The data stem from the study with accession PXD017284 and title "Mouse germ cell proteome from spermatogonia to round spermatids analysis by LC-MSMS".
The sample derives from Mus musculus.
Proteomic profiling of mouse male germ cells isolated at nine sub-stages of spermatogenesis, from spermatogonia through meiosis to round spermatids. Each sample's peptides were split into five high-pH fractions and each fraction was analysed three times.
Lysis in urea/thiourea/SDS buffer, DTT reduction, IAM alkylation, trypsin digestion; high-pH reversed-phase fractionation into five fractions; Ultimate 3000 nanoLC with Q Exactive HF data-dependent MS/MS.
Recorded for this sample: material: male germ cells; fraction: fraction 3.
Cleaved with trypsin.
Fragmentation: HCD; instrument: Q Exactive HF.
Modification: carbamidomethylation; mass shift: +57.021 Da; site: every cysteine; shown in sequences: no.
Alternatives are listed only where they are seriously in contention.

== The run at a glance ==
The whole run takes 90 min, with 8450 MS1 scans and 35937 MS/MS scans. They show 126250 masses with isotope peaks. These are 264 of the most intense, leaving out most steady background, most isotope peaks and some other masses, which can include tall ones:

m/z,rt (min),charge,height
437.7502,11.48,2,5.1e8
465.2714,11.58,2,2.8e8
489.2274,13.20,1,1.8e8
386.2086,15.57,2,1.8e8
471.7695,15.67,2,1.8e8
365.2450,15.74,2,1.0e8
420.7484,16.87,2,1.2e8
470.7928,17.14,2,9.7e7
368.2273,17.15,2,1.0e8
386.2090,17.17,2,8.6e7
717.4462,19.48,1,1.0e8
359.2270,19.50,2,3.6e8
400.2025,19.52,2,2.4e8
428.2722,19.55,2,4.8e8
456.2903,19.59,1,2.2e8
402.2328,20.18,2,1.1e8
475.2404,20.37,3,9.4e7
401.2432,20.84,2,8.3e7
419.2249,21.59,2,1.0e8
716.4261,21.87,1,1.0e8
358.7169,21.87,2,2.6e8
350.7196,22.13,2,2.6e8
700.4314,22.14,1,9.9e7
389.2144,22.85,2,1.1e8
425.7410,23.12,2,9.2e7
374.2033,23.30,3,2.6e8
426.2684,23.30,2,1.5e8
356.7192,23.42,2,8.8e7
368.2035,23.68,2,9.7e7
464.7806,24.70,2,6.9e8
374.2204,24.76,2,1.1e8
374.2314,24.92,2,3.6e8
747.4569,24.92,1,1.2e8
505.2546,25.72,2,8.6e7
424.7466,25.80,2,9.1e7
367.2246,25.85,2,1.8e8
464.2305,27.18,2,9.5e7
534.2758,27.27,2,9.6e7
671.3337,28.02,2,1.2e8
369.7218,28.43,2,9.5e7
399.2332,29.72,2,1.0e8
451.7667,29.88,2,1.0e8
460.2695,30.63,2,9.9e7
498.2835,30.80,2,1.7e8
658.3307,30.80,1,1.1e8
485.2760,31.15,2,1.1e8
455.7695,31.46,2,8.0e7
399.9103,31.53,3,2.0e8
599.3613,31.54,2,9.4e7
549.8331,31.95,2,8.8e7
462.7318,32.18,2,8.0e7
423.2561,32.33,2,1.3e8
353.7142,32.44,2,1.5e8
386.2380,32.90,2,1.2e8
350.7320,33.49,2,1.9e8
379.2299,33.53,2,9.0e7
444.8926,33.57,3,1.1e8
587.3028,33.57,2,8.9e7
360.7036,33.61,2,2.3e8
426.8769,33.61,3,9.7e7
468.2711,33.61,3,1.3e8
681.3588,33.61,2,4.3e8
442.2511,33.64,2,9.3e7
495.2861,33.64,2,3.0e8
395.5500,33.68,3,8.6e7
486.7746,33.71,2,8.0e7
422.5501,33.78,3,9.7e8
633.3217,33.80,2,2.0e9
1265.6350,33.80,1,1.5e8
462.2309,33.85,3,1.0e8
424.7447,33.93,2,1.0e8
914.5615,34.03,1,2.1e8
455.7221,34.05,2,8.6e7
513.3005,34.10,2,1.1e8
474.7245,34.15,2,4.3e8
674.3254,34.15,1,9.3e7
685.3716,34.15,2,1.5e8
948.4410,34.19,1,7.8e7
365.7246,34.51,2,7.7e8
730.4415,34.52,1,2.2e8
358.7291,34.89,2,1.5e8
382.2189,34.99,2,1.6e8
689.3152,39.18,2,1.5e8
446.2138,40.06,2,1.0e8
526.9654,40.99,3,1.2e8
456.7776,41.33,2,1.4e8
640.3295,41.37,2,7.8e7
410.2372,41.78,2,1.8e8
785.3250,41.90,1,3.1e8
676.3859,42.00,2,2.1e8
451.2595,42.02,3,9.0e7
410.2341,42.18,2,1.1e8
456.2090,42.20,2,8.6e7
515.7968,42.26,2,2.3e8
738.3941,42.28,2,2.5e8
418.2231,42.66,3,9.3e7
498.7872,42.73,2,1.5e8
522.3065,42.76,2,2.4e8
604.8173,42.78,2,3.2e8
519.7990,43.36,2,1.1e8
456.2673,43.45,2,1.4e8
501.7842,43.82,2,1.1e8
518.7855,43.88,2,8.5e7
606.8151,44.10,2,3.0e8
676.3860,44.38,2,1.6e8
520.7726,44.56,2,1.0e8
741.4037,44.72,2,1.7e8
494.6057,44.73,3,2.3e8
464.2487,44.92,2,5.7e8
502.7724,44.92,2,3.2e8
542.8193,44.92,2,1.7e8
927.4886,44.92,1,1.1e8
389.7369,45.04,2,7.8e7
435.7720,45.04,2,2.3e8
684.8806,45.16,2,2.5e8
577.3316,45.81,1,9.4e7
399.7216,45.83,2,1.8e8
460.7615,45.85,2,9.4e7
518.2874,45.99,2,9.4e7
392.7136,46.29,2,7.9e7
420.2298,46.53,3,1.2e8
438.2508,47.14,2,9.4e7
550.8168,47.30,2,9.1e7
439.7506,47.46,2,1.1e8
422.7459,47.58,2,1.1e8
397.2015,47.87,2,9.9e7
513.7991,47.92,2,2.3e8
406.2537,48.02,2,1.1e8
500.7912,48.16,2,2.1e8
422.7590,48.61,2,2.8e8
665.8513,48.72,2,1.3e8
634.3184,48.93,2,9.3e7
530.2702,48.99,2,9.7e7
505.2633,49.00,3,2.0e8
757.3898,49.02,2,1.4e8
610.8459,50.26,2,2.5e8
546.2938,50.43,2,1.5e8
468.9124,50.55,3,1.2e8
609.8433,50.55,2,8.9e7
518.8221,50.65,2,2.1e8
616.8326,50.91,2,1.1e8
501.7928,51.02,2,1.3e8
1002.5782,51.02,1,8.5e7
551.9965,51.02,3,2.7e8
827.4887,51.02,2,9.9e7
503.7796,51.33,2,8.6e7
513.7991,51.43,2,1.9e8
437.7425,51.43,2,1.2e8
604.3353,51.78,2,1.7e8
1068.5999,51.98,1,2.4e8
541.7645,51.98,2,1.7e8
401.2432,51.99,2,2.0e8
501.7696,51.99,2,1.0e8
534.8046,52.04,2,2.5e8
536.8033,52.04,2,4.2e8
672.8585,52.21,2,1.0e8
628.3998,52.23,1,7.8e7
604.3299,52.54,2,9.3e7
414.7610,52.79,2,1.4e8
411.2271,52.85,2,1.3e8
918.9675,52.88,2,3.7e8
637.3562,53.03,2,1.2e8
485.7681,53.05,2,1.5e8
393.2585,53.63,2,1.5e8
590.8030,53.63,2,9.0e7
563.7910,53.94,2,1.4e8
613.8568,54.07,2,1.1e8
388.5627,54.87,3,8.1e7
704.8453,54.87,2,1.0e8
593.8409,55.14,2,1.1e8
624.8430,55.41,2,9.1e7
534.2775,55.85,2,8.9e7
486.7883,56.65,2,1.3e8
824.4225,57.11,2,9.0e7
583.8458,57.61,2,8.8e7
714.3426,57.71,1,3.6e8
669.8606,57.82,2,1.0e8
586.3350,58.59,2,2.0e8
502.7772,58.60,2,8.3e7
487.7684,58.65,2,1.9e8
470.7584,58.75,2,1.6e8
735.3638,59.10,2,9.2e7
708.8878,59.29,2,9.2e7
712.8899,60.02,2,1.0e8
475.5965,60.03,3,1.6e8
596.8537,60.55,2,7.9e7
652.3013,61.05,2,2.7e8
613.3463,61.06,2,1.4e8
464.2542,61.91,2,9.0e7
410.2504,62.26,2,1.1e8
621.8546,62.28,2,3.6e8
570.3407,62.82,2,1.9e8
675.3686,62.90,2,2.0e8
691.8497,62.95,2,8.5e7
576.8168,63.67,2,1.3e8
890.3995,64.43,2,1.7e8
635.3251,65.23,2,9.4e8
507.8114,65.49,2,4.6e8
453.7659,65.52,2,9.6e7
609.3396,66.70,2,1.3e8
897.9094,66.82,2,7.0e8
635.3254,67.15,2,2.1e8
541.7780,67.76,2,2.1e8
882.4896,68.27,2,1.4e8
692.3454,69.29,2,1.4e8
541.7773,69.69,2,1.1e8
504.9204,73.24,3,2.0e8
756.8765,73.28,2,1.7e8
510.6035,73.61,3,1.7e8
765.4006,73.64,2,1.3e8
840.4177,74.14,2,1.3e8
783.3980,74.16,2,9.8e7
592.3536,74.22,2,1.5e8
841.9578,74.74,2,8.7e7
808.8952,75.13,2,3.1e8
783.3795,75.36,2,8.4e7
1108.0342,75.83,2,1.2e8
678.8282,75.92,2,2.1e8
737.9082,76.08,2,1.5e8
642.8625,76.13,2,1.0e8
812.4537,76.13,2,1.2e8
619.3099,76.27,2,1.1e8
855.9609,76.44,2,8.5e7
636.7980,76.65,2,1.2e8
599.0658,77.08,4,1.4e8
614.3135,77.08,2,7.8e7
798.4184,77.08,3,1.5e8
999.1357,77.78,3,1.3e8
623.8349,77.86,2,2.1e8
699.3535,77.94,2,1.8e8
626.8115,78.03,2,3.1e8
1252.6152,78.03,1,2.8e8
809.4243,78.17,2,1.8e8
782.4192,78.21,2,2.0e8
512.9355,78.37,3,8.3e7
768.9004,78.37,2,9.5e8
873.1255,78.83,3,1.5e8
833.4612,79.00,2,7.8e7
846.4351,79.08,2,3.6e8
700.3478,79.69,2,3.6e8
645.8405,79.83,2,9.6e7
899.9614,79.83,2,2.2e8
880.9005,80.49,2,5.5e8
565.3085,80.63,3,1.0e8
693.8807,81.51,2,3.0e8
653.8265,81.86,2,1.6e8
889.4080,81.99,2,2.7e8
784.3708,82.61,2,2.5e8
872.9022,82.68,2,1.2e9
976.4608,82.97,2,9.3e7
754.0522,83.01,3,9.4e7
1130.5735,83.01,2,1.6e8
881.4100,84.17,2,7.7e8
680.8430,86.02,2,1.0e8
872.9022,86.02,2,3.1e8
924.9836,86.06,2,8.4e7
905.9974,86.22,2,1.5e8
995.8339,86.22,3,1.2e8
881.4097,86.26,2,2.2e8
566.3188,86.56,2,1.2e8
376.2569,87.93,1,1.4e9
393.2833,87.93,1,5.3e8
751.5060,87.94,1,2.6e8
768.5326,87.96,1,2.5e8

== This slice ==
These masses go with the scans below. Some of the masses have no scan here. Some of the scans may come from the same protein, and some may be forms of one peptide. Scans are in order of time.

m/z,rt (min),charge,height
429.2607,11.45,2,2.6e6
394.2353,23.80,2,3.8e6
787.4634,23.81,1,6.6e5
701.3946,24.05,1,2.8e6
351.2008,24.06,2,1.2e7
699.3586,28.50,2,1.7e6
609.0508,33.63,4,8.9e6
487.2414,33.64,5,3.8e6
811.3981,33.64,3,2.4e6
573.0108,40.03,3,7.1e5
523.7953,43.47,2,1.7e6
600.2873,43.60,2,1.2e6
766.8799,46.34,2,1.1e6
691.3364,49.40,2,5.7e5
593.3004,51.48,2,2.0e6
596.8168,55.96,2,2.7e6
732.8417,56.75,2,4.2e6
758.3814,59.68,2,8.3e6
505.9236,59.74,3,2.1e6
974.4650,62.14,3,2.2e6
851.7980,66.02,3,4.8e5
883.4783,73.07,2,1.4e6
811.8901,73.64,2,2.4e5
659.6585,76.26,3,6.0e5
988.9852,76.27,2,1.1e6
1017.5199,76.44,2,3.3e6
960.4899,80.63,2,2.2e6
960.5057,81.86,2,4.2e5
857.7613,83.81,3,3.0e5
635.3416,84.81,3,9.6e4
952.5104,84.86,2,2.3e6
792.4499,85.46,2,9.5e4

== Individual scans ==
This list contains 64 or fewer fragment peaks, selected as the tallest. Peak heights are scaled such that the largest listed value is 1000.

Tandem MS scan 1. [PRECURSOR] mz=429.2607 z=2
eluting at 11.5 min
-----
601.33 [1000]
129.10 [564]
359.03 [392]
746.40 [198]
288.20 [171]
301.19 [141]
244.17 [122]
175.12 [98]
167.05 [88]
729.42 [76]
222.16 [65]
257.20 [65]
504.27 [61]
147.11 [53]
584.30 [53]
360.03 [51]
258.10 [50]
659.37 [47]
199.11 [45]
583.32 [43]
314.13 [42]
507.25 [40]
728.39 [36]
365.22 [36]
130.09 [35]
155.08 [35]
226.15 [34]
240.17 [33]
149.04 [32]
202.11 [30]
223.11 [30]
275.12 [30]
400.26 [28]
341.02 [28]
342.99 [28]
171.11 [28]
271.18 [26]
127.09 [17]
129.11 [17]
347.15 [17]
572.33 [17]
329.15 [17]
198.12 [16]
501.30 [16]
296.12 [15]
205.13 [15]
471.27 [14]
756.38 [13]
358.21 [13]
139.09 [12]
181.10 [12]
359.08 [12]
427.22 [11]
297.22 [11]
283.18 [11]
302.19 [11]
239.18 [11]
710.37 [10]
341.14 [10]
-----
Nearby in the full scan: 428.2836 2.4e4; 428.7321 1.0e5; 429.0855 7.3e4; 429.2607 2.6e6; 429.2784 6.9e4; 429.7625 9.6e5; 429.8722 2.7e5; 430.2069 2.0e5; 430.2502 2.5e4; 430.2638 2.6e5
Matched peaks:
129.11: R immonium
175.12: y1
239.18: b2-H2O
240.17: b2-NH3
257.20: b2
271.18: y2-NH3
288.20: y2
296.12: internal PSE-H2O
314.13: internal PSE
365.22: y6 2+
427.22: internal PSEL
504.27: y4
583.32: y5-H2O
584.30: y5-NH3
601.33: y5
729.42: y6
Match: KKPSELR
Reliability: 99%
Alternative assignments: none
Source protein: General transcription factor IIF subunit 1 (Gtf2f1, Q3THK3)

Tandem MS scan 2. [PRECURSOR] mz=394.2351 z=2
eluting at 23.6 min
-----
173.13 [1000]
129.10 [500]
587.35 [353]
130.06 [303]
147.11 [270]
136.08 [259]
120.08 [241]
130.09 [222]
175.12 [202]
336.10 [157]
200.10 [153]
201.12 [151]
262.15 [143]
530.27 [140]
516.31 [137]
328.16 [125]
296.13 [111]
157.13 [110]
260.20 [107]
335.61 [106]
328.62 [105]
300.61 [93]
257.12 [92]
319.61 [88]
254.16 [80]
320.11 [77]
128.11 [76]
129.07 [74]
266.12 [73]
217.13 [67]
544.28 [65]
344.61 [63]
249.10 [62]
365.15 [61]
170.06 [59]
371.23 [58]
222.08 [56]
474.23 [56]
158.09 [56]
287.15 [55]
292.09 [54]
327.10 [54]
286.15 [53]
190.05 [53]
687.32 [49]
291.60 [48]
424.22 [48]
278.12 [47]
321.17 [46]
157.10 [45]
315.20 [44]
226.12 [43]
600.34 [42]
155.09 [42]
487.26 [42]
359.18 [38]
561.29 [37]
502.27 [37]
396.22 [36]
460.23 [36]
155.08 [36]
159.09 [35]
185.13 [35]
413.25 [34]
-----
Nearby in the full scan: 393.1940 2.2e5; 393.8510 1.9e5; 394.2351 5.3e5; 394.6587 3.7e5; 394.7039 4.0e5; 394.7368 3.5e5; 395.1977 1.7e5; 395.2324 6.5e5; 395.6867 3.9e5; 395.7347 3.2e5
Matched peaks:
129.10: y1-H2O
130.09: y1-NH3
147.11: y1
173.13: a2
200.10: internal AGA
201.12: b2
257.12: internal GAQ
260.20: y2
328.16: internal AGAQ
371.23: y3-NH3
516.31: y5
587.35: y6
Match: SLAGAQLK
Reliability: 95%
Alternative assignments: none
Source protein: Sulfhydryl oxidase 2 (Qsox2, Q3TMX7)

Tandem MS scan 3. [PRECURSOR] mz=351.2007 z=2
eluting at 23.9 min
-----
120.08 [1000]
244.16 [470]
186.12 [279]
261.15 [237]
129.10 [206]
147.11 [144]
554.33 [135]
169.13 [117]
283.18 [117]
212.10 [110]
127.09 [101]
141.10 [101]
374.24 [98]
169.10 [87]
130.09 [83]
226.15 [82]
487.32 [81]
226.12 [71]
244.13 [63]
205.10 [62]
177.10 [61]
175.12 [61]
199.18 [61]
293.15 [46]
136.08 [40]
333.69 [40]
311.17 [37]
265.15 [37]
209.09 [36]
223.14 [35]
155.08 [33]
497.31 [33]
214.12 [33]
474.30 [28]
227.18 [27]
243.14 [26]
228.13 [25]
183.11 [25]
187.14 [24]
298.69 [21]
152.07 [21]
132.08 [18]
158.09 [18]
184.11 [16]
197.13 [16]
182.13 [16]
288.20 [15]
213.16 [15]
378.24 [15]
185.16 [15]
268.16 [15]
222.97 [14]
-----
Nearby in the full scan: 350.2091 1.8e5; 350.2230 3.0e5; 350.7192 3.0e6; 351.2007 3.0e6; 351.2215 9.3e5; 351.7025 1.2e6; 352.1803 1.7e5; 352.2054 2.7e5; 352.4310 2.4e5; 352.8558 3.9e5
Matched peaks:
120.08: F immonium
127.09: internal GP-CO
129.10: y1-H2O
130.09: y1-NH3
147.11: y1
155.08: internal GP
169.13: internal PV-CO
177.10: a2
197.13: internal PV
205.10: b2
212.10: internal GGP
226.15: y2-H2O
244.16: y2
311.17: internal GGPV
497.31: y5
554.33: y6
Match: FGGPVPK
Reliability: 98%
Alternative assignments: none
Source protein: Predicted gene, 61610 (Gm61610, A0ABA7IXF1)

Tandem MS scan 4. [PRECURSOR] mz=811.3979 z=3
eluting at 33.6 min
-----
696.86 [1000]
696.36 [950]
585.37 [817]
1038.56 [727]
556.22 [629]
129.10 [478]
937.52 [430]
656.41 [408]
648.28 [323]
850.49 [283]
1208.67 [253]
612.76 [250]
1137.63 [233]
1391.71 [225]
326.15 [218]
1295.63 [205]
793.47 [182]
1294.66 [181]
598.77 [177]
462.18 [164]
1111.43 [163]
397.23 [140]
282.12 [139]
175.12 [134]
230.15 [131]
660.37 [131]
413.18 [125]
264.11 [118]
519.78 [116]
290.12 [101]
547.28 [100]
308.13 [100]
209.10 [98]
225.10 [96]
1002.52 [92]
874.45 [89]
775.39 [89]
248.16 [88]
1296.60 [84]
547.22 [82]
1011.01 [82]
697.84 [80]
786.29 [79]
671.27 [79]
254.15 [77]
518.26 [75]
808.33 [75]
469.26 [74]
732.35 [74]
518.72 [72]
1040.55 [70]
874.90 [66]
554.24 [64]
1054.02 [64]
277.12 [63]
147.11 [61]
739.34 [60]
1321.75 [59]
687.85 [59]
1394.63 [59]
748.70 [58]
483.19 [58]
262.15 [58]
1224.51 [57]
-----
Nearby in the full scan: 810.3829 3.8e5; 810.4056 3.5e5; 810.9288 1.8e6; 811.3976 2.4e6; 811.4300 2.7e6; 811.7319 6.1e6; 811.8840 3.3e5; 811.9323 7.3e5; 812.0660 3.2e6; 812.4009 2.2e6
Matched peaks:
175.12: y1
209.10: internal HA
225.10: internal HS
262.15: y2
264.11: internal HSG-H2O
282.12: internal HSG
308.13: b3-H2O
326.15: b3
397.23: y7 2+
413.18: b4
469.26: y9 2+
519.78: y10 2+
547.22: b11-H2O 2+
556.22: b11 2+
585.37: y5
612.76: b12 2+
648.28: b13 2+
656.41: y6
671.27: b7
739.34: b15-H2O 2+
748.70: y22 3+
793.47: y7
808.33: b8
850.49: y8
937.52: y9
1038.56: y10
1054.02: y21 2+
1111.43: b11
1137.63: y11
1208.67: y12
1224.51: b12
1321.75: y13
1394.63: b14
Match: STHSGSNHSTDIAVTSGHAPLLSR
Reliability: 99%
Alternative assignments: none
Source protein: Predicted gene, 61610 (Gm61610, A0ABA7IXF1)

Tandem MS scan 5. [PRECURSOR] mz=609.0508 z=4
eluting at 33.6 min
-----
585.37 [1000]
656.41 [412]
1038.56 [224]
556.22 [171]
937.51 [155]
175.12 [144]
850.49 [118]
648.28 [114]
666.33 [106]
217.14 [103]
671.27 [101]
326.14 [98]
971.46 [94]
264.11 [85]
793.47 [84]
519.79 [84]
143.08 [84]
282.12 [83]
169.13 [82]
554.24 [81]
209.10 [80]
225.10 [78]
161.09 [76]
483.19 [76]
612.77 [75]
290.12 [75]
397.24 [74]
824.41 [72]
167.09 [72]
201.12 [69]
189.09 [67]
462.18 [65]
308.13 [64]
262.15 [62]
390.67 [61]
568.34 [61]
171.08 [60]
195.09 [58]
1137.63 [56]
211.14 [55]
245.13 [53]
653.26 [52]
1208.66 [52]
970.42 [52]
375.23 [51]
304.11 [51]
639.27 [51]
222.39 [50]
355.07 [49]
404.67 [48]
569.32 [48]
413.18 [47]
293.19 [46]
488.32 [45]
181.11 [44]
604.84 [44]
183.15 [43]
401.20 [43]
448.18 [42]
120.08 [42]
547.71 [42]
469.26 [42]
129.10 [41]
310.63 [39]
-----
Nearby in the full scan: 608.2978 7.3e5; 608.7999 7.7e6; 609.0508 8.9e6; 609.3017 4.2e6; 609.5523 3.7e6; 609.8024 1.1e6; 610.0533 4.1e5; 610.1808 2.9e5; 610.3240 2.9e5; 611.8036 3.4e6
Matched peaks:
161.09: a2
167.09: internal GH-CO
171.08: b2-H2O
175.12: y1
181.11: internal HA-CO
183.15: internal PL-CO
189.09: b2
195.09: internal GH
201.12: internal VT
209.10: internal HA
211.14: internal PL
225.10: internal HS
262.15: y2
264.11: internal HSG-H2O
282.12: internal HSG
293.19: y5 2+
304.11: internal STD
308.13: b3-H2O
326.14: b3
375.23: y3
397.24: y7 2+
401.20: internal TDIA
404.67: b8 2+
413.18: b4
448.18: b9 2+
469.26: y9 2+
488.32: y4
519.79: y10 2+
547.71: b11-NH3 2+
556.22: b11 2+
568.34: y5-NH3
569.32: y11 2+
585.37: y5
604.84: y12 2+
612.77: b12 2+
639.27: b13-H2O 2+
648.28: b13 2+
653.26: b7-H2O
656.41: y6
671.27: b7
793.47: y7
850.49: y8
937.51: y9
1038.56: y10
1137.63: y11
1208.66: y12
Match: STHSGSNHSTDIAVTSGHAPLLSR selected as M+1
Reliability: 99%
Alternative assignments: none
Source protein: Predicted gene, 61610 (Gm61610, A0ABA7IXF1)

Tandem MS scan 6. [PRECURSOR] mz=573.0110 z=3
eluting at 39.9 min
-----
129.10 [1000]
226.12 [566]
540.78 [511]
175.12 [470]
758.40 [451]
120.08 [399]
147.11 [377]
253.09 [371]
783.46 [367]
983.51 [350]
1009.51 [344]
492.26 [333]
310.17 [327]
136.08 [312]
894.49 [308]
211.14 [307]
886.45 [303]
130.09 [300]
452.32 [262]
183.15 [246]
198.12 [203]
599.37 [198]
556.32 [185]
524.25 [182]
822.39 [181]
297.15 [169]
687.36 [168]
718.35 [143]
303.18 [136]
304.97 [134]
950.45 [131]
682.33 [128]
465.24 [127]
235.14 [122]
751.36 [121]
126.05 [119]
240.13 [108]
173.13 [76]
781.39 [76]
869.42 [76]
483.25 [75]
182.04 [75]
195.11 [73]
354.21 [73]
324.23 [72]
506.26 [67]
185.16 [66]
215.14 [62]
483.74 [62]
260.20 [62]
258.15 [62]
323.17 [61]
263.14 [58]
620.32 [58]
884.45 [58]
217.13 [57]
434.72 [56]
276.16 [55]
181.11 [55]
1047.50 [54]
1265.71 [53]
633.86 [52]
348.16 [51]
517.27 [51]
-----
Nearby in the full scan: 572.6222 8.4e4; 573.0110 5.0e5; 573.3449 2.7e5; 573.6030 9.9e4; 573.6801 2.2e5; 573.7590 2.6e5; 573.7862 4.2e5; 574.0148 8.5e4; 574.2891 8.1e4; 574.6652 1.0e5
Matched peaks:
129.10: y1-H2O
130.09: y1-NH3
147.11: y1
258.15: y2-H2O
276.16: y2
452.32: b4
599.37: y5
783.46: y7
894.49: y8-H2O
1265.71: y11
Match: KPIIPQKEPSPLLEK
Reliability: 90%
Alternative assignments: none
Source protein: Protein polybromo-1 (Pbrm1, Q8BSQ9)

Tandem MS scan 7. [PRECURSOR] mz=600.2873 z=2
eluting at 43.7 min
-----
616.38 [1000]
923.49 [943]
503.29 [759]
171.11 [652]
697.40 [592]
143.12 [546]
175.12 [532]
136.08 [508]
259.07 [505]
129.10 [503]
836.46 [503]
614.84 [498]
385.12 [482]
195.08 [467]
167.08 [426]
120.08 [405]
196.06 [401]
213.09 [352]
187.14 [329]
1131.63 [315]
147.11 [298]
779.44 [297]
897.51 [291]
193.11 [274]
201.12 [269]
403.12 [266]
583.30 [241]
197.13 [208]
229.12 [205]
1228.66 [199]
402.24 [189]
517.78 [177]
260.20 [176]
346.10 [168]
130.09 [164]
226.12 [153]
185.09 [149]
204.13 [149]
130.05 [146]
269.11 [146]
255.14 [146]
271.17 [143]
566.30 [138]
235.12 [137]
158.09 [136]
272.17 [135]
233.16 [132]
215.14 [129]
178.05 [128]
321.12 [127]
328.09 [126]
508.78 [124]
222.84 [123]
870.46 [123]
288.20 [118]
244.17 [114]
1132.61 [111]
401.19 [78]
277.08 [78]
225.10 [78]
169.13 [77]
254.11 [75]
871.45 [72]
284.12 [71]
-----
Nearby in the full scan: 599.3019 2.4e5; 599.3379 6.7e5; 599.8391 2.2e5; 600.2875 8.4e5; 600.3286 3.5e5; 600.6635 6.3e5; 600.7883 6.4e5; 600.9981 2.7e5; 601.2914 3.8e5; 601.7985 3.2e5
Matched peaks:
136.08: Y immonium
158.09: y1-NH3
175.12: y1
213.09: b2-CH4SO
259.07: b2-H2O
271.17: y2-NH3
277.08: b2
288.20: y2
346.10: b3-H2O
402.24: y3
403.12: b4-H2O
503.29: y4
616.38: y5
779.44: y6
836.46: y7
923.49: y8
Match: EM(ox)SGYLTNLR
Reliability: 99%
Alternative assignments: none
Source protein: Ferritin heavy polypeptide-like 17E (Fthl17e, Q99MX2)

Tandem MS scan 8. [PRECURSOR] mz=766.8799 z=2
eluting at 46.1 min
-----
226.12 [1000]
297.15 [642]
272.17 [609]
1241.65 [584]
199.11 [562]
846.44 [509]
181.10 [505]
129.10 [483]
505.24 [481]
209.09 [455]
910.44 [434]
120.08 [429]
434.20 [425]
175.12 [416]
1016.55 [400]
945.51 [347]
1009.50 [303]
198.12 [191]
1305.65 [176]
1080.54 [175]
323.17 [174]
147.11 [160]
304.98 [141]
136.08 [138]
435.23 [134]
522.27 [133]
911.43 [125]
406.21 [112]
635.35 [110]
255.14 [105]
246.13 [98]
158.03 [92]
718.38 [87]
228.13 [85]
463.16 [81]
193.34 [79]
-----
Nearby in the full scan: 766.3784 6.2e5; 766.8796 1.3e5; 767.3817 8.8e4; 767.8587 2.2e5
Matched peaks:
136.08: Y immonium
175.12: y1
198.12: internal PQ-CO
199.11: a2
209.09: b2-H2O
226.12: internal PQ
228.13: internal VQ
255.14: y2-NH3
272.17: y2
297.15: internal PQA
323.17: internal PPQ
434.20: b4-H2O
435.23: y3
505.24: b5-H2O
522.27: y4
635.35: y5
718.38: y6-CH4SO
846.44: y7-CH4SO
910.44: y7
945.51: y8-CH4SO
1009.50: y8
1016.55: y9-CH4SO
1080.54: y9
1241.65: y11-CH4SO
1305.65: y11
Match: EPPQAVQM(ox)LSYPR selected as M+1
Reliability: 99%
Alternative assignments: none
Source protein: Predicted gene, 61610 (Gm61610, A0ABA7IXF1)

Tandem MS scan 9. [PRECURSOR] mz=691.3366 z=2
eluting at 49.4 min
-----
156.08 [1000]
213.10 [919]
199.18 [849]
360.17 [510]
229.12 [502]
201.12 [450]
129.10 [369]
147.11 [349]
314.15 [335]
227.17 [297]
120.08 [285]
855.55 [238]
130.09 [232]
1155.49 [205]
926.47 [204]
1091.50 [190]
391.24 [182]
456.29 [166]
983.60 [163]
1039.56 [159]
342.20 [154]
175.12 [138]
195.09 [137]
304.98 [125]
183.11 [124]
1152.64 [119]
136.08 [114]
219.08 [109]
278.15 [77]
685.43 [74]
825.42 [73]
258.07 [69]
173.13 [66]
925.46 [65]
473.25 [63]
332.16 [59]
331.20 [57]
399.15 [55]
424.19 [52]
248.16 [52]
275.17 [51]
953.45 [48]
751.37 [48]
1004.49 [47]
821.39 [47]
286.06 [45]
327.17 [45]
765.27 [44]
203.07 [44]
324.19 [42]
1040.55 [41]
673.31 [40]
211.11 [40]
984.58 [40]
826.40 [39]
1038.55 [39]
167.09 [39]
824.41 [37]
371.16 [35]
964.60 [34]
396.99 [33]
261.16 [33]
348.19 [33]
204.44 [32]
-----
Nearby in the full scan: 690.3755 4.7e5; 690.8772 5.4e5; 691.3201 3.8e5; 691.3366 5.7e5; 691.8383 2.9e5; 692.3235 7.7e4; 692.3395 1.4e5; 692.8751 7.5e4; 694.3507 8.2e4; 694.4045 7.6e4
Matched peaks:
129.10: y1-H2O
130.09: y1-NH3
147.11: y1
199.18: a2
227.17: b2
278.15: y2
391.24: y3
751.37: y6
953.45: y8
1091.50: y10-CH4SO
1155.49: y10
Match: LLSDSDM(ox)NVLMK
Reliability: 95%
Alternative assignments: none
Source protein: Armadillo repeat-containing protein 8 (Armc8, Q9DBR3)

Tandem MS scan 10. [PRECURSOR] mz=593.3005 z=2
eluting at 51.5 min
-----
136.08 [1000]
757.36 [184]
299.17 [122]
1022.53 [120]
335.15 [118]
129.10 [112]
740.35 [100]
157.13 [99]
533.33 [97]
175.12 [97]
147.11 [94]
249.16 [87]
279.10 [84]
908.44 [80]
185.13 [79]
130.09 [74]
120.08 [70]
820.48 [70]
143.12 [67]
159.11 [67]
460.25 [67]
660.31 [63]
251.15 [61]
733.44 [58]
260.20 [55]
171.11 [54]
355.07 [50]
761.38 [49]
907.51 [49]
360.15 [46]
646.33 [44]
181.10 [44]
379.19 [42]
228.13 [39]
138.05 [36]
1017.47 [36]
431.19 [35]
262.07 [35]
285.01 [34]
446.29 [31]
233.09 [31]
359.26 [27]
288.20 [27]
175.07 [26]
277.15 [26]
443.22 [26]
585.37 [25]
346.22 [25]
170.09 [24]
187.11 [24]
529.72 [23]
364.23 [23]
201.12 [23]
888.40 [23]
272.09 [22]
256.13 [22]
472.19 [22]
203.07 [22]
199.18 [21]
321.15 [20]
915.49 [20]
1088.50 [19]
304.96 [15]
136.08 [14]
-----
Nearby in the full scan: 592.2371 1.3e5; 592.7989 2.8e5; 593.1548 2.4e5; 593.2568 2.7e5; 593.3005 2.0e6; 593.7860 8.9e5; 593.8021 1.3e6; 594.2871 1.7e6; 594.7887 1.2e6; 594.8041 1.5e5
Matched peaks:
129.10: y1-H2O
130.09: y1-NH3
136.08: Y immonium
147.11: y1
159.11: internal SV-CO
175.07: internal SS
187.11: internal SV
201.12: internal SI
203.07: internal N(deam)S
260.20: y2
262.07: b2-NH3
279.10: b2
359.26: y3
446.29: y4
533.33: y5
733.44: y7
820.48: y8
907.51: y9
1022.53: y10
Match: YN(deam)SSSISSVLK
Reliability: 99%
Alternative assignments: none
Source protein: FMR1 autosomal homolog 2 (Fxr2, A0A991EKZ2)

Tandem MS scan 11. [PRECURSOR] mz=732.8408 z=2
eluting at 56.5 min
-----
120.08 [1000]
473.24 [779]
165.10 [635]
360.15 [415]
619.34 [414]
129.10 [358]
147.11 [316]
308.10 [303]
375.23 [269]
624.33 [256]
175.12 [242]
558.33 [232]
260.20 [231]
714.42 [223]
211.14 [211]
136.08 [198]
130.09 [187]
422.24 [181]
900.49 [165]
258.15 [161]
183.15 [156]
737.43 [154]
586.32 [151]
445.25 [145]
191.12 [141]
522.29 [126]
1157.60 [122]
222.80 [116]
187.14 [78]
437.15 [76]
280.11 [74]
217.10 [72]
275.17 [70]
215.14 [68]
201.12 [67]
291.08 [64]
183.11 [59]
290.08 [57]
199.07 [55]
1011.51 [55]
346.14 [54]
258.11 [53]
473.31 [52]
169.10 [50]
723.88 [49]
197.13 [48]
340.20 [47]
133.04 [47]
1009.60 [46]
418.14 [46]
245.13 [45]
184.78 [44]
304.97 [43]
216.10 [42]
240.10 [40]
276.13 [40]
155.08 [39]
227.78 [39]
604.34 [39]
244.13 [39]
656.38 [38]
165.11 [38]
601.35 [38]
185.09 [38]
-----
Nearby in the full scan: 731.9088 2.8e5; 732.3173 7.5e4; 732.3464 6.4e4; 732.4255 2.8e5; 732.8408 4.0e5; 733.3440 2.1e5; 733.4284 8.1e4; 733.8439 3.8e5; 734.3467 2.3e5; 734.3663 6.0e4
Matched peaks:
120.08: F immonium
129.10: y1-H2O
130.09: y1-NH3
133.04: C(cam) immonium
136.08: Y immonium
147.11: y1
258.15: y2-NH3
275.17: y2
280.11: a2
308.10: b2
418.14: internal CEQ
422.24: y3
437.15: b3
624.33: y5
737.43: y6
900.49: y7
1011.51: y8-NH3
1157.60: y9
Match: FCEQYITTFQK
Reliability: 99%
Alternative assignments: none
Source protein: Predicted gene 28919 (Gm28919, A0A087WP35)

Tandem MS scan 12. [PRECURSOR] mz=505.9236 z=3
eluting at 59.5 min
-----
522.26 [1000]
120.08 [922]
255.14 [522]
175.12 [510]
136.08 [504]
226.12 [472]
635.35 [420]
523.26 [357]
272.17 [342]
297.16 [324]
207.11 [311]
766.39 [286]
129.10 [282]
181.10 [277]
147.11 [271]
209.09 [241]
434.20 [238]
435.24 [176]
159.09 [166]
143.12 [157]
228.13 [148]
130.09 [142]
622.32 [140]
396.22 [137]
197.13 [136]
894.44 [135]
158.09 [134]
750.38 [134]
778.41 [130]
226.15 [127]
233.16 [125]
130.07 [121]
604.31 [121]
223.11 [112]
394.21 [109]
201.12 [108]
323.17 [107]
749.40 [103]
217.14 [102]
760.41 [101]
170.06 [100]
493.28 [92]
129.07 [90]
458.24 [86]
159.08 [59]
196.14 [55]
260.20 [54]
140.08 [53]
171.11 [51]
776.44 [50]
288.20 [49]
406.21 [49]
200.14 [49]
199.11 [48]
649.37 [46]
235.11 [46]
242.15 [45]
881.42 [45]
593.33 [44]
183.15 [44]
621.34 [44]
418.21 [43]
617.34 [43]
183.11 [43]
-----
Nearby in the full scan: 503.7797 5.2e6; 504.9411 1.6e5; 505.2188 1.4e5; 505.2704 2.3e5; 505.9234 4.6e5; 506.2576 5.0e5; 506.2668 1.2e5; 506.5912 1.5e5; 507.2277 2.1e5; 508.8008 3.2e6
Matched peaks:
136.08: Y immonium
143.12: internal AV-CO
158.09: y1-NH3
171.11: internal AV
175.12: y1
183.11: internal LS-H2O
199.11: a2
200.14: internal VQ-CO
201.12: internal LS
209.09: b2-H2O
226.12: internal PQ
228.13: internal VQ
255.14: y2-NH3
272.17: y2
297.16: internal PQA
323.17: internal PPQ
394.21: internal PPQA
396.22: internal PQAV
418.21: y3-NH3
434.20: b4-H2O
435.24: y3
493.28: internal PPQAV
522.26: y4
604.31: b6-H2O
617.34: y5-H2O
621.34: internal PPQAVQ
622.32: b6
635.35: y5
750.38: b7
766.39: y6
881.42: b8
894.44: y7
Match: EPPQAVQMLSYPR
Reliability: 99%
Alternative assignments: none
Source protein: Predicted gene, 61610 (Gm61610, A0ABA7IXF1)

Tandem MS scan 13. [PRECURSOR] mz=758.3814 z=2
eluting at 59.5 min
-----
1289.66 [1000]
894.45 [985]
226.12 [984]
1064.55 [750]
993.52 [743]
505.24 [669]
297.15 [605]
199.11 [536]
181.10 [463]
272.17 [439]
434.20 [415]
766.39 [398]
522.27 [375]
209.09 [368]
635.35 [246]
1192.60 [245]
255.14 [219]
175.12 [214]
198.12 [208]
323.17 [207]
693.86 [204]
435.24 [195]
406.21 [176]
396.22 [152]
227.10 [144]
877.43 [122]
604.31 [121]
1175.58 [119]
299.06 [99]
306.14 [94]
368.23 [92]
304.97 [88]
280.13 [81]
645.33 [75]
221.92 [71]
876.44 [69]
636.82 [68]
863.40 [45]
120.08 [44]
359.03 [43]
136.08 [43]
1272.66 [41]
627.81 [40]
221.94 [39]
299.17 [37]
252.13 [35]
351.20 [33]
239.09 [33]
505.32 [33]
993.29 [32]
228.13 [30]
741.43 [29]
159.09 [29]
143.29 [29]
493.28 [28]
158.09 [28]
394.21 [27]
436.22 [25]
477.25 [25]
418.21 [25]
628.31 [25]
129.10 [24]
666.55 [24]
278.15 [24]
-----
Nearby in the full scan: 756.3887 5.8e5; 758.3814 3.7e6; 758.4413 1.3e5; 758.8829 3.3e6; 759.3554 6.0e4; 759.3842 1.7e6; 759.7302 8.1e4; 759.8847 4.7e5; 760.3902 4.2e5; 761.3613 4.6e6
The same neutral mass as scan 12, in a different charge state and at about the same time. The peaks in common include scan 12's y1, y2, y3, y4, y5, y6 and y7.
Matched peaks:
136.08: Y immonium
158.09: y1-NH3
175.12: y1
198.12: internal PQ-CO
199.11: a2
209.09: b2-H2O
226.12: internal PQ
227.10: b2
228.13: internal VQ
255.14: y2-NH3
272.17: y2
297.15: internal PQA
299.17: internal QAV
306.14: b3-H2O
323.17: internal PPQ
394.21: internal PPQA
396.22: internal PQAV
418.21: y3-NH3
434.20: b4-H2O
435.24: y3
493.28: internal PPQAV
505.24: b5-H2O
522.27: y4
604.31: b6-H2O
635.35: y5
636.82: y11-NH3 2+
645.33: y11 2+
693.86: y12 2+
766.39: y6
863.40: b8-H2O
876.44: y7-H2O
877.43: y7-NH3
894.45: y7
993.52: y8
1064.55: y9
1175.58: y10-NH3
1192.60: y10
1289.66: y11
Match: EPPQAVQMLSYPR
Reliability: 99%
Alternative assignments: none
Source protein: Predicted gene, 61610 (Gm61610, A0ABA7IXF1)

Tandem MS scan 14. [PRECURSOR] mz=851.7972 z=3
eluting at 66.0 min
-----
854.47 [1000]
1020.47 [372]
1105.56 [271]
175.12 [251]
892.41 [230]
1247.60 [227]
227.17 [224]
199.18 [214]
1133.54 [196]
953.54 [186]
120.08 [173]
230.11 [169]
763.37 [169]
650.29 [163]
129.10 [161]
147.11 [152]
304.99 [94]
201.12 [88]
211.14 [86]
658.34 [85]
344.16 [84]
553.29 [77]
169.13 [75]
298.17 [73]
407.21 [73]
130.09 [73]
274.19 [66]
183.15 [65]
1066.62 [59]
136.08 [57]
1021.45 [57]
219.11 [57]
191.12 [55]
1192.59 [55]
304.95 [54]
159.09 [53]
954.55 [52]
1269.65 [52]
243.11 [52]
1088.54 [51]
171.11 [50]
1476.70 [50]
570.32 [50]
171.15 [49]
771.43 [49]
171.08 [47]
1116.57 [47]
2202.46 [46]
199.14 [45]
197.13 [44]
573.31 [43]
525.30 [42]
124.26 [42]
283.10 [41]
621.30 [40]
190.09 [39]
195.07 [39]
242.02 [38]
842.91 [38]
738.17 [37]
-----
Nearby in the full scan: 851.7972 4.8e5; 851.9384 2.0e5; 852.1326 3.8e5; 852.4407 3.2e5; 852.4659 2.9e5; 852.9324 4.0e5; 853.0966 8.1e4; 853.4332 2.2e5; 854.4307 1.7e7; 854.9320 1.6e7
Matched peaks:
120.08: F immonium
171.11: b2
175.12: y1
274.19: y2
298.17: internal SPL
525.30: y10-NH3 2+
658.34: y6
854.47: y8
953.54: y9
1066.62: y10
1269.65: b12
Match: IGTSPLKEDKEAFAIVPVSPAEVR
Reliability: 90%
Alternative assignments: none
Source protein: Inositol 1,4,5-trisphosphate-gated calcium channel ITPR1 (Itpr1, P11881)

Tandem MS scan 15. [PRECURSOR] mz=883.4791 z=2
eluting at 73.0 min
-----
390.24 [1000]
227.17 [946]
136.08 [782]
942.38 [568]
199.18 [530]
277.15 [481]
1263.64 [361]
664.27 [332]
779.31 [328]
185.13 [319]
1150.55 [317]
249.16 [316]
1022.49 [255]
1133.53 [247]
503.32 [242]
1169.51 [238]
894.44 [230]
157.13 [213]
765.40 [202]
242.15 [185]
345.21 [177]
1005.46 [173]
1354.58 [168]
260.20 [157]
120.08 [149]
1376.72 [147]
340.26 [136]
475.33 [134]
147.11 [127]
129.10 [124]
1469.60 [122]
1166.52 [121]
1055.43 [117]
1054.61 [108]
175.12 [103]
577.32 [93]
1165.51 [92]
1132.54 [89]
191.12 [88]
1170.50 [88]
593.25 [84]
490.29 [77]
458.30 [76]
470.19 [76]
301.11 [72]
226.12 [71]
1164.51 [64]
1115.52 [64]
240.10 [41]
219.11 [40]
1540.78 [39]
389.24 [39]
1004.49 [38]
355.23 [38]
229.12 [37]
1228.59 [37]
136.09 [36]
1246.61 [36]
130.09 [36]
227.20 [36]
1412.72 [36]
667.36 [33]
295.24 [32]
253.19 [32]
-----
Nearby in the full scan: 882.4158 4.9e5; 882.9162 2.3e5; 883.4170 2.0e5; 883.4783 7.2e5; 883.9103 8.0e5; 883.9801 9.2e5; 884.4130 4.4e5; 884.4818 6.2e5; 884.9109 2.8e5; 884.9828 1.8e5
Matched peaks:
129.10: y1-H2O
130.09: y1-NH3
136.08: Y immonium
147.11: y1
199.18: a2
227.17: b2
242.15: internal LQ
249.16: internal LY-CO
260.20: y2
277.15: internal LY
355.23: internal LLQ
389.24: y3
390.24: b3
475.33: a4
490.29: y4
503.32: b4
577.32: y5
765.40: y7
894.44: y8
1004.49: y9-H2O
1005.46: y9-NH3
1022.49: y9
1132.54: y10-H2O
1133.53: y10-NH3
1150.55: y10
1246.61: y11-NH3
1263.64: y11
1376.72: y12
Match: LLYLLQQETSSTELK
Reliability: 99%
Alternative assignments: none
Source protein: Armadillo repeat-containing protein 8 (Armc8, Q9DBR3)

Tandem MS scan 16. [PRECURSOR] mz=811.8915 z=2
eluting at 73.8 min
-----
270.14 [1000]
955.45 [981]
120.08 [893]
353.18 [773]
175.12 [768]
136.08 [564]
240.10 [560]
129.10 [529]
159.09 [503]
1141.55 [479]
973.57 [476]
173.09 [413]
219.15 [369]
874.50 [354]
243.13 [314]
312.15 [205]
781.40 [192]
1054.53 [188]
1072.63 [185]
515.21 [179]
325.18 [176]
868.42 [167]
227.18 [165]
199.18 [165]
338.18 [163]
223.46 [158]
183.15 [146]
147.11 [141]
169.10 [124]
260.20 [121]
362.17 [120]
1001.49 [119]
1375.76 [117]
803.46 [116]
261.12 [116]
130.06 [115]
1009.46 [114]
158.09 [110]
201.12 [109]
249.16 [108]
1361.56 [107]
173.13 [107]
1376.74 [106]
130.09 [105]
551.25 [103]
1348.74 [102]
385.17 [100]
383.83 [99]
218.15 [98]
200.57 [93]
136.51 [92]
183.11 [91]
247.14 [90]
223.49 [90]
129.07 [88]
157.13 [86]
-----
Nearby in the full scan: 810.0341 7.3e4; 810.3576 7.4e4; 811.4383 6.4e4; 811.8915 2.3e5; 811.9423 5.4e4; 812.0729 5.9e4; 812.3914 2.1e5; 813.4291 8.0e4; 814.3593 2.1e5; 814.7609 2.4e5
Matched peaks:
136.08: Y immonium
158.09: y1-NH3
159.09: W immonium
173.13: internal TV-CO
175.12: y1
183.11: internal TV-H2O
201.12: internal TV
240.10: b2
243.13: internal LE
325.18: a3
338.18: y2
353.18: b3
551.25: b5-H2O
781.40: y6
868.42: y7
955.45: y8
1054.53: y9
1141.55: y10
Match: (pyro)-QQLESVSSGWTVYR
Reliability: 99%
Alternative assignments: none
Source protein: Integrator complex subunit 7 (Ints7, Q7TQK1)

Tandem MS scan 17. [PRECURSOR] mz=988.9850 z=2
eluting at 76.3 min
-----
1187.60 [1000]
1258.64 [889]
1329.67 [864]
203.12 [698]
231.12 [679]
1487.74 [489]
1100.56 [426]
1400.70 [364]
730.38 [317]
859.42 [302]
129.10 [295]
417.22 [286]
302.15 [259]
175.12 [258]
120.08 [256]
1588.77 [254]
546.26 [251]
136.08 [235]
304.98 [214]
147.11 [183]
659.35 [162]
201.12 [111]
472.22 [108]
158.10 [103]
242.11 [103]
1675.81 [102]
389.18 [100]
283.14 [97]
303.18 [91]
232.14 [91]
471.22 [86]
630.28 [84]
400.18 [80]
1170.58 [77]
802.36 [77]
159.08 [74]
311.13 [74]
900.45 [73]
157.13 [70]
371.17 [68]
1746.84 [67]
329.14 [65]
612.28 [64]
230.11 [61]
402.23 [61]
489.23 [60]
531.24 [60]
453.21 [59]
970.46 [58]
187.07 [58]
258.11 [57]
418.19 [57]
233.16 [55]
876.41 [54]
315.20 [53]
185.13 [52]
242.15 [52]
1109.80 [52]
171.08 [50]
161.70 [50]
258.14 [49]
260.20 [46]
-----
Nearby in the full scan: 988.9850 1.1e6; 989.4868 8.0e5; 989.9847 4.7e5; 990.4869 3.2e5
Matched peaks:
157.13: internal AL-CO
159.08: internal AS
175.12: y1
185.13: internal AL
201.12: internal SL
203.12: a2
230.11: internal SAA
231.12: b2
232.14: y2
242.15: internal LQ
258.11: internal QE
258.14: internal VAS
302.15: b3
303.18: y3
311.13: internal QEA-H2O
329.14: internal QEA
371.17: b4-H2O
389.18: b4
417.22: y4
472.22: b5-H2O
546.26: y5
630.28: b7-H2O
659.35: y6
730.38: y7
859.42: y8
970.46: y9-NH3
1100.56: y10
1170.58: y11-NH3
1187.60: y11
1258.64: y12
1329.67: y13
1400.70: y14
1487.74: y15
1588.77: y16
1675.81: y17
1746.84: y18
Match: MVASTSAAASLQEALENAGR
Reliability: 99%
Alternative assignments: none
Source protein: Nuclear pore complex protein Nup155 (Nup155, Q99P88)

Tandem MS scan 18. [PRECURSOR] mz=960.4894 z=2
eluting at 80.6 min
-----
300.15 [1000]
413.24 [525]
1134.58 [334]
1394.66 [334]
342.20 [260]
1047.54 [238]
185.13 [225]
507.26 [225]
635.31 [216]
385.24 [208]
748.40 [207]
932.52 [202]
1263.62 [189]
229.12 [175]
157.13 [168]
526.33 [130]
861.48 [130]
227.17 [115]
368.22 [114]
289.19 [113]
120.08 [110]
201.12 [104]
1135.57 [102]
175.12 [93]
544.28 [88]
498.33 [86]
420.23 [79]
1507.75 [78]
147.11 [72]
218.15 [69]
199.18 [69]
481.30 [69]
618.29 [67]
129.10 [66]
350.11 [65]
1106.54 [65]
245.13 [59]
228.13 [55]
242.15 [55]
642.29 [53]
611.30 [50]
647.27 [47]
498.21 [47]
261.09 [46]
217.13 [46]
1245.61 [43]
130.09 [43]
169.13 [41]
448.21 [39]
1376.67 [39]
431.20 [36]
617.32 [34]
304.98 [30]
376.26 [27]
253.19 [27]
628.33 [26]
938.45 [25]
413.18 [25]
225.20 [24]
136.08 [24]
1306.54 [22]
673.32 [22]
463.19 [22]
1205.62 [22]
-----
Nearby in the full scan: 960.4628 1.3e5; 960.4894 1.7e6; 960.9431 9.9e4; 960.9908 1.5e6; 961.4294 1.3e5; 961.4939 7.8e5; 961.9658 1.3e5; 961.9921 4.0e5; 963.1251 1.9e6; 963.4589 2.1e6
Matched peaks:
129.10: y1-H2O
130.09: y1-NH3
147.11: y1
157.13: a2
185.13: b2
199.18: internal LL-CO
201.12: y2-NH3
217.13: internal LM-CO
218.15: y2
227.17: internal LL
229.12: internal LD
242.15: internal IQ
245.13: internal LM
261.09: internal ME
289.19: y3
300.15: b3
342.20: internal LDL
385.24: a4
413.24: b4
420.23: y4
507.26: y5
526.33: b5
618.29: y6-NH3
635.31: y6
748.40: y7
861.48: y8
932.52: y9
1047.54: y10
1134.58: y11
1245.61: y12-H2O
1263.62: y12
1394.66: y13
1507.75: y14
Match: ALDLLMESN(deam)AIIQSMAAK
Reliability: 99%
Alternative assignments: none
Source protein: 2-amino-3-ketobutyrate coenzyme A ligase, mitochondrial (Gcat, O88986)

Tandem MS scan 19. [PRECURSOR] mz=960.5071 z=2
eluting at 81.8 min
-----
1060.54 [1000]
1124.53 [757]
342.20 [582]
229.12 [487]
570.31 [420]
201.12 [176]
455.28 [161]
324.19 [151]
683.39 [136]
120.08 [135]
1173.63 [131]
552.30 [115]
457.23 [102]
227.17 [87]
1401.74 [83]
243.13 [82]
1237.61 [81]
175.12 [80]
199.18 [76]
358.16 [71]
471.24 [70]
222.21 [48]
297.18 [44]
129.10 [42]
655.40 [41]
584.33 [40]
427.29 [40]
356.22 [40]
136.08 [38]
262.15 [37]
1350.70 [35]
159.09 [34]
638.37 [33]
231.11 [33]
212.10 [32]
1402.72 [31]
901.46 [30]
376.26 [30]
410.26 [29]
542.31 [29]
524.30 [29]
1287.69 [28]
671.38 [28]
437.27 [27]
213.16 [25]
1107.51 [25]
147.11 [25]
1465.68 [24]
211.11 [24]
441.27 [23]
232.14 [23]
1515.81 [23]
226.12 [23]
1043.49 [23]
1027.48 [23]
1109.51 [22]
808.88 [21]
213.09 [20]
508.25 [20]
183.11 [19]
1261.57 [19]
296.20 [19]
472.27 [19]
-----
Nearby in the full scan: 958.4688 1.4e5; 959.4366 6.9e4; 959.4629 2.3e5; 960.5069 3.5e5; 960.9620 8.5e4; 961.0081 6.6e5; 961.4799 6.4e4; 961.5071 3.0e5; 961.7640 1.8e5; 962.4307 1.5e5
Matched peaks:
136.08: Y immonium
175.12: y1
199.18: internal IL-CO
201.12: a2
211.11: b2-H2O
213.16: internal VI
227.17: internal IL
229.12: b2
262.15: y2
324.19: b3-H2O
342.20: b3
427.29: a4
437.27: b4-H2O
441.27: internal VILD
455.28: b4
542.31: a5
552.30: b5-H2O
570.31: b5
655.40: a6
671.38: y6-CH4SO
683.39: b6
1027.48: y8
1060.54: y9-CH4SO
1107.51: y9-NH3
1124.53: y9
1173.63: y10-CH4SO
1237.61: y10
1350.70: y11
1401.74: y12-CH4SO
Match: EVILDLIPYENIM(ox)VSR
Reliability: 99%
Alternative assignments: none
Source protein: Sulfhydryl oxidase 2 (Qsox2, Q3TMX7)

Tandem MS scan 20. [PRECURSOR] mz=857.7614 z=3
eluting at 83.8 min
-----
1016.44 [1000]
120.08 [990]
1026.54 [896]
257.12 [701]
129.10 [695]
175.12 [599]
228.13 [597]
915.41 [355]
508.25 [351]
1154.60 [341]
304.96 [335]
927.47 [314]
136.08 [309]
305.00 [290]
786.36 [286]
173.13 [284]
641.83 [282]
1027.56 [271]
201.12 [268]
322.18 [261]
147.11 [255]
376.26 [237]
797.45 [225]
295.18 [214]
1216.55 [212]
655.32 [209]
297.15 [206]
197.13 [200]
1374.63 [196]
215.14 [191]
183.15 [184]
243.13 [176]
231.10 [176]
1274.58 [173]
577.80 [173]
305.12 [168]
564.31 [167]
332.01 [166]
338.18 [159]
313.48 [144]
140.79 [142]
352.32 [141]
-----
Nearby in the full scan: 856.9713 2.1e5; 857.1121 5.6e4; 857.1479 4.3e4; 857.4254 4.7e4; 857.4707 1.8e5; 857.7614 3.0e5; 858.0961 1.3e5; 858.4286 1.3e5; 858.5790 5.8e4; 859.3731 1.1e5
Matched peaks:
120.08: F immonium
175.12: y1
215.14: a2
228.13: internal GGI
243.13: b2
322.18: y2
508.25: y4
655.32: y5
786.36: y6
915.41: y7
1016.44: y8
1216.55: y10
1374.63: y12
Match: ELDKLLQGGIETGSITEMFGEFR selected as M+1
Reliability: 90%
Alternative assignments: none
Source protein: DNA repair protein RAD51 homolog 1 (Rad51, Q08297)

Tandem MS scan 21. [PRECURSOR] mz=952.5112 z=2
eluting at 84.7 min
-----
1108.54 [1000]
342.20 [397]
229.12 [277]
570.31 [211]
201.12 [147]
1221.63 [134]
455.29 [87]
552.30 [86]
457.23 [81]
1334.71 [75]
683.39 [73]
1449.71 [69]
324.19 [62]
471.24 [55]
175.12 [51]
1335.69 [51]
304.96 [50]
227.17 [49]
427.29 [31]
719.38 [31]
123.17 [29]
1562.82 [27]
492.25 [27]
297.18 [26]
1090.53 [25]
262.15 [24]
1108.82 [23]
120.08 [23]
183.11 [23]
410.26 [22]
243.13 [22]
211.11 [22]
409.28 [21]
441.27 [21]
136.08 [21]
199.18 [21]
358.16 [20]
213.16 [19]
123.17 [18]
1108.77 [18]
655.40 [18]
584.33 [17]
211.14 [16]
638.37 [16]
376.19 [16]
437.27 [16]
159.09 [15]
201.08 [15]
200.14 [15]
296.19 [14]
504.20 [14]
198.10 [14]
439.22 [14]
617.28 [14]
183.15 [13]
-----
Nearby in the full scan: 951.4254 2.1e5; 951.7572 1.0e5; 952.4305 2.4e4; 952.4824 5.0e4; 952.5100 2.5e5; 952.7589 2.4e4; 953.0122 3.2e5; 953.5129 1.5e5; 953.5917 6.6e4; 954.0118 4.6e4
Against scan 19, this peptide measures about 15.99 Da lighter. Recurring here: scan 19's b2, b3, b4, b5, b6, y1 and y2. Shifted by that mass: scan 19's y9 to 1108.54, y10 to 1221.63, y11 to 1334.71.
Matched peaks:
136.08: Y immonium
175.12: y1
183.15: internal IP-CO
199.18: internal IL-CO
201.12: a2
211.11: b2-H2O
211.14: internal IP
213.16: internal VI
227.17: internal IL
229.12: b2
262.15: y2
324.19: b3-H2O
342.20: b3
427.29: a4
437.27: b4-H2O
441.27: internal VILD
455.29: b4
492.25: y4
552.30: b5-H2O
570.31: b5
655.40: a6
683.39: b6
719.38: y6
1090.53: y9-H2O
1108.54: y9
1221.63: y10
1334.71: y11
1562.82: y13
Match: EVILDLIPYENIMVSR
Reliability: 99%
Alternative assignments: none
Source protein: Sulfhydryl oxidase 2 (Qsox2, Q3TMX7)

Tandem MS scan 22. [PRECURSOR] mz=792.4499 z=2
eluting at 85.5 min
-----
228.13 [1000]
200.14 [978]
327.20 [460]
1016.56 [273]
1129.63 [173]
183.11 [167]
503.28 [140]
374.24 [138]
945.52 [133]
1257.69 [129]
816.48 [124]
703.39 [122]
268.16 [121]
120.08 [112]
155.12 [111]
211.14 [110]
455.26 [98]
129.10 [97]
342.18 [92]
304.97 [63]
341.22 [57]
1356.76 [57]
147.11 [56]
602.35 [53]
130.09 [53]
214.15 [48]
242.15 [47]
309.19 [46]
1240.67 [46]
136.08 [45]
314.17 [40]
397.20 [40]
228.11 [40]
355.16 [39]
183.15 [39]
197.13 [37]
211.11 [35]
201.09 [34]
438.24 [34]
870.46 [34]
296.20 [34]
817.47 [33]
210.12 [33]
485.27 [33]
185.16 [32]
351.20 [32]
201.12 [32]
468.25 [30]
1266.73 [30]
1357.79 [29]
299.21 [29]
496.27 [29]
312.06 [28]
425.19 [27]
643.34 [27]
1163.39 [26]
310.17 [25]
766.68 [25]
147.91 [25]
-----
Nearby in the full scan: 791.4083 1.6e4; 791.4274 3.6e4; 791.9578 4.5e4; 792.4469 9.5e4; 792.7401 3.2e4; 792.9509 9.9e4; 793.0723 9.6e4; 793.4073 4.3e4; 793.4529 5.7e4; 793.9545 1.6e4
Matched peaks:
129.10: y1-H2O
130.09: y1-NH3
147.11: y1
183.11: internal TV-H2O
200.14: a2
201.09: internal AE
201.12: internal TV
210.12: b2-H2O
211.11: b2-NH3
214.15: internal QI-CO
228.13: b2
242.15: internal QI
299.21: a3
309.19: b3-H2O
310.17: b3-NH3
314.17: internal IAE
327.20: b3
341.22: internal LVQ
374.24: y3
438.24: b4-NH3
455.26: b4
485.27: y4-H2O
503.28: y4
602.35: y5
703.39: y6
816.48: y7
945.52: y8
1016.56: y9
1129.63: y10
1240.67: y11-NH3
1257.69: y11
1356.76: y12
Match: NLVQIAELTVENIK
Reliability: 99%
Alternative assignments: none
Source protein: Predicted gene, 61610 (Gm61610, A0ABA7IXF1)

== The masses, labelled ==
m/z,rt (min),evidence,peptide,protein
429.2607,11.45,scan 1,KKPSELR,Gtf2f1
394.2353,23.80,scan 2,SLAGAQLK,Qsox2
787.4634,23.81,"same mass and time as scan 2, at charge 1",SLAGAQLK,Qsox2
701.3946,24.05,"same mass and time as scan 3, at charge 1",FGGPVPK,"Predicted gene, 61610 (A0ABA7IXF1)"
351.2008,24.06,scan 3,FGGPVPK,"Predicted gene, 61610 (A0ABA7IXF1)"
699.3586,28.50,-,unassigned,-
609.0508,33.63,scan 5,STHSGSNHSTDIAVTSGHAPLLSR selected as M+1,"Predicted gene, 61610 (A0ABA7IXF1)"
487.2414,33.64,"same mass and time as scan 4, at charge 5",STHSGSNHSTDIAVTSGHAPLLSR,"Predicted gene, 61610 (A0ABA7IXF1)"
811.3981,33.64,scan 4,STHSGSNHSTDIAVTSGHAPLLSR,"Predicted gene, 61610 (A0ABA7IXF1)"
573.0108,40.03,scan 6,KPIIPQKEPSPLLEK,Pbrm1
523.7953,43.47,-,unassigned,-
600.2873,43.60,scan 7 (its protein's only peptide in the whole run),EM(ox)SGYLTNLR,Fthl17e (rests on one peptide)
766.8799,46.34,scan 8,EPPQAVQM(ox)LSYPR selected as M+1,"Predicted gene, 61610 (A0ABA7IXF1)"
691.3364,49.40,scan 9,LLSDSDM(ox)NVLMK,Armc8
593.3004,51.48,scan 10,YN(deam)SSSISSVLK,Fxr2
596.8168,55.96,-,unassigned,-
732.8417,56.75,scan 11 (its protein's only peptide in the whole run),FCEQYITTFQK,Predicted gene 28919 (A0A087WP35) (rests on one peptide)
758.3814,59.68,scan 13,EPPQAVQMLSYPR,"Predicted gene, 61610 (A0ABA7IXF1)"
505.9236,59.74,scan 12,EPPQAVQMLSYPR,"Predicted gene, 61610 (A0ABA7IXF1)"
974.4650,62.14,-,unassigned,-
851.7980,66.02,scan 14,IGTSPLKEDKEAFAIVPVSPAEVR,Itpr1
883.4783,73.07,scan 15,LLYLLQQETSSTELK,Armc8
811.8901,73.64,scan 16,(pyro)-QQLESVSSGWTVYR,Ints7
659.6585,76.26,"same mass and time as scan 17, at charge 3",MVASTSAAASLQEALENAGR,Nup155
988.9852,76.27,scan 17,MVASTSAAASLQEALENAGR,Nup155
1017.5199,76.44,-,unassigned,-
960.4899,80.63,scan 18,ALDLLMESN(deam)AIIQSMAAK,Gcat
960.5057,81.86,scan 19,EVILDLIPYENIM(ox)VSR,Qsox2
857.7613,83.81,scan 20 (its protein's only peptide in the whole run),ELDKLLQGGIETGSITEMFGEFR selected as M+1,Rad51 (rests on one peptide)
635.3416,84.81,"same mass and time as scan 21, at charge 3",EVILDLIPYENIMVSR,Qsox2
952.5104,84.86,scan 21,EVILDLIPYENIMVSR,Qsox2
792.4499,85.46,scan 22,NLVQIAELTVENIK,"Predicted gene, 61610 (A0ABA7IXF1)"

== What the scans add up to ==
- Scans 2, 19 and 21: 2 peptides of Sulfhydryl oxidase 2 (Qsox2, Q3TMX7). These scans cover residues 219-234 and 338-345 of its 692 residues.
- Scans 3, 4, 5, 8, 12, 13 and 22: 4 peptides of Predicted gene, 61610 (Gm61610, A0ABA7IXF1). These scans cover residues 75-81, 158-171, 218-230 and 394-417 of its 456 residues.
- Scans 9 and 15: 2 peptides of Armadillo repeat-containing protein 8 (Armc8, Q9DBR3). These scans cover residues 66-80 and 519-530 of its 673 residues.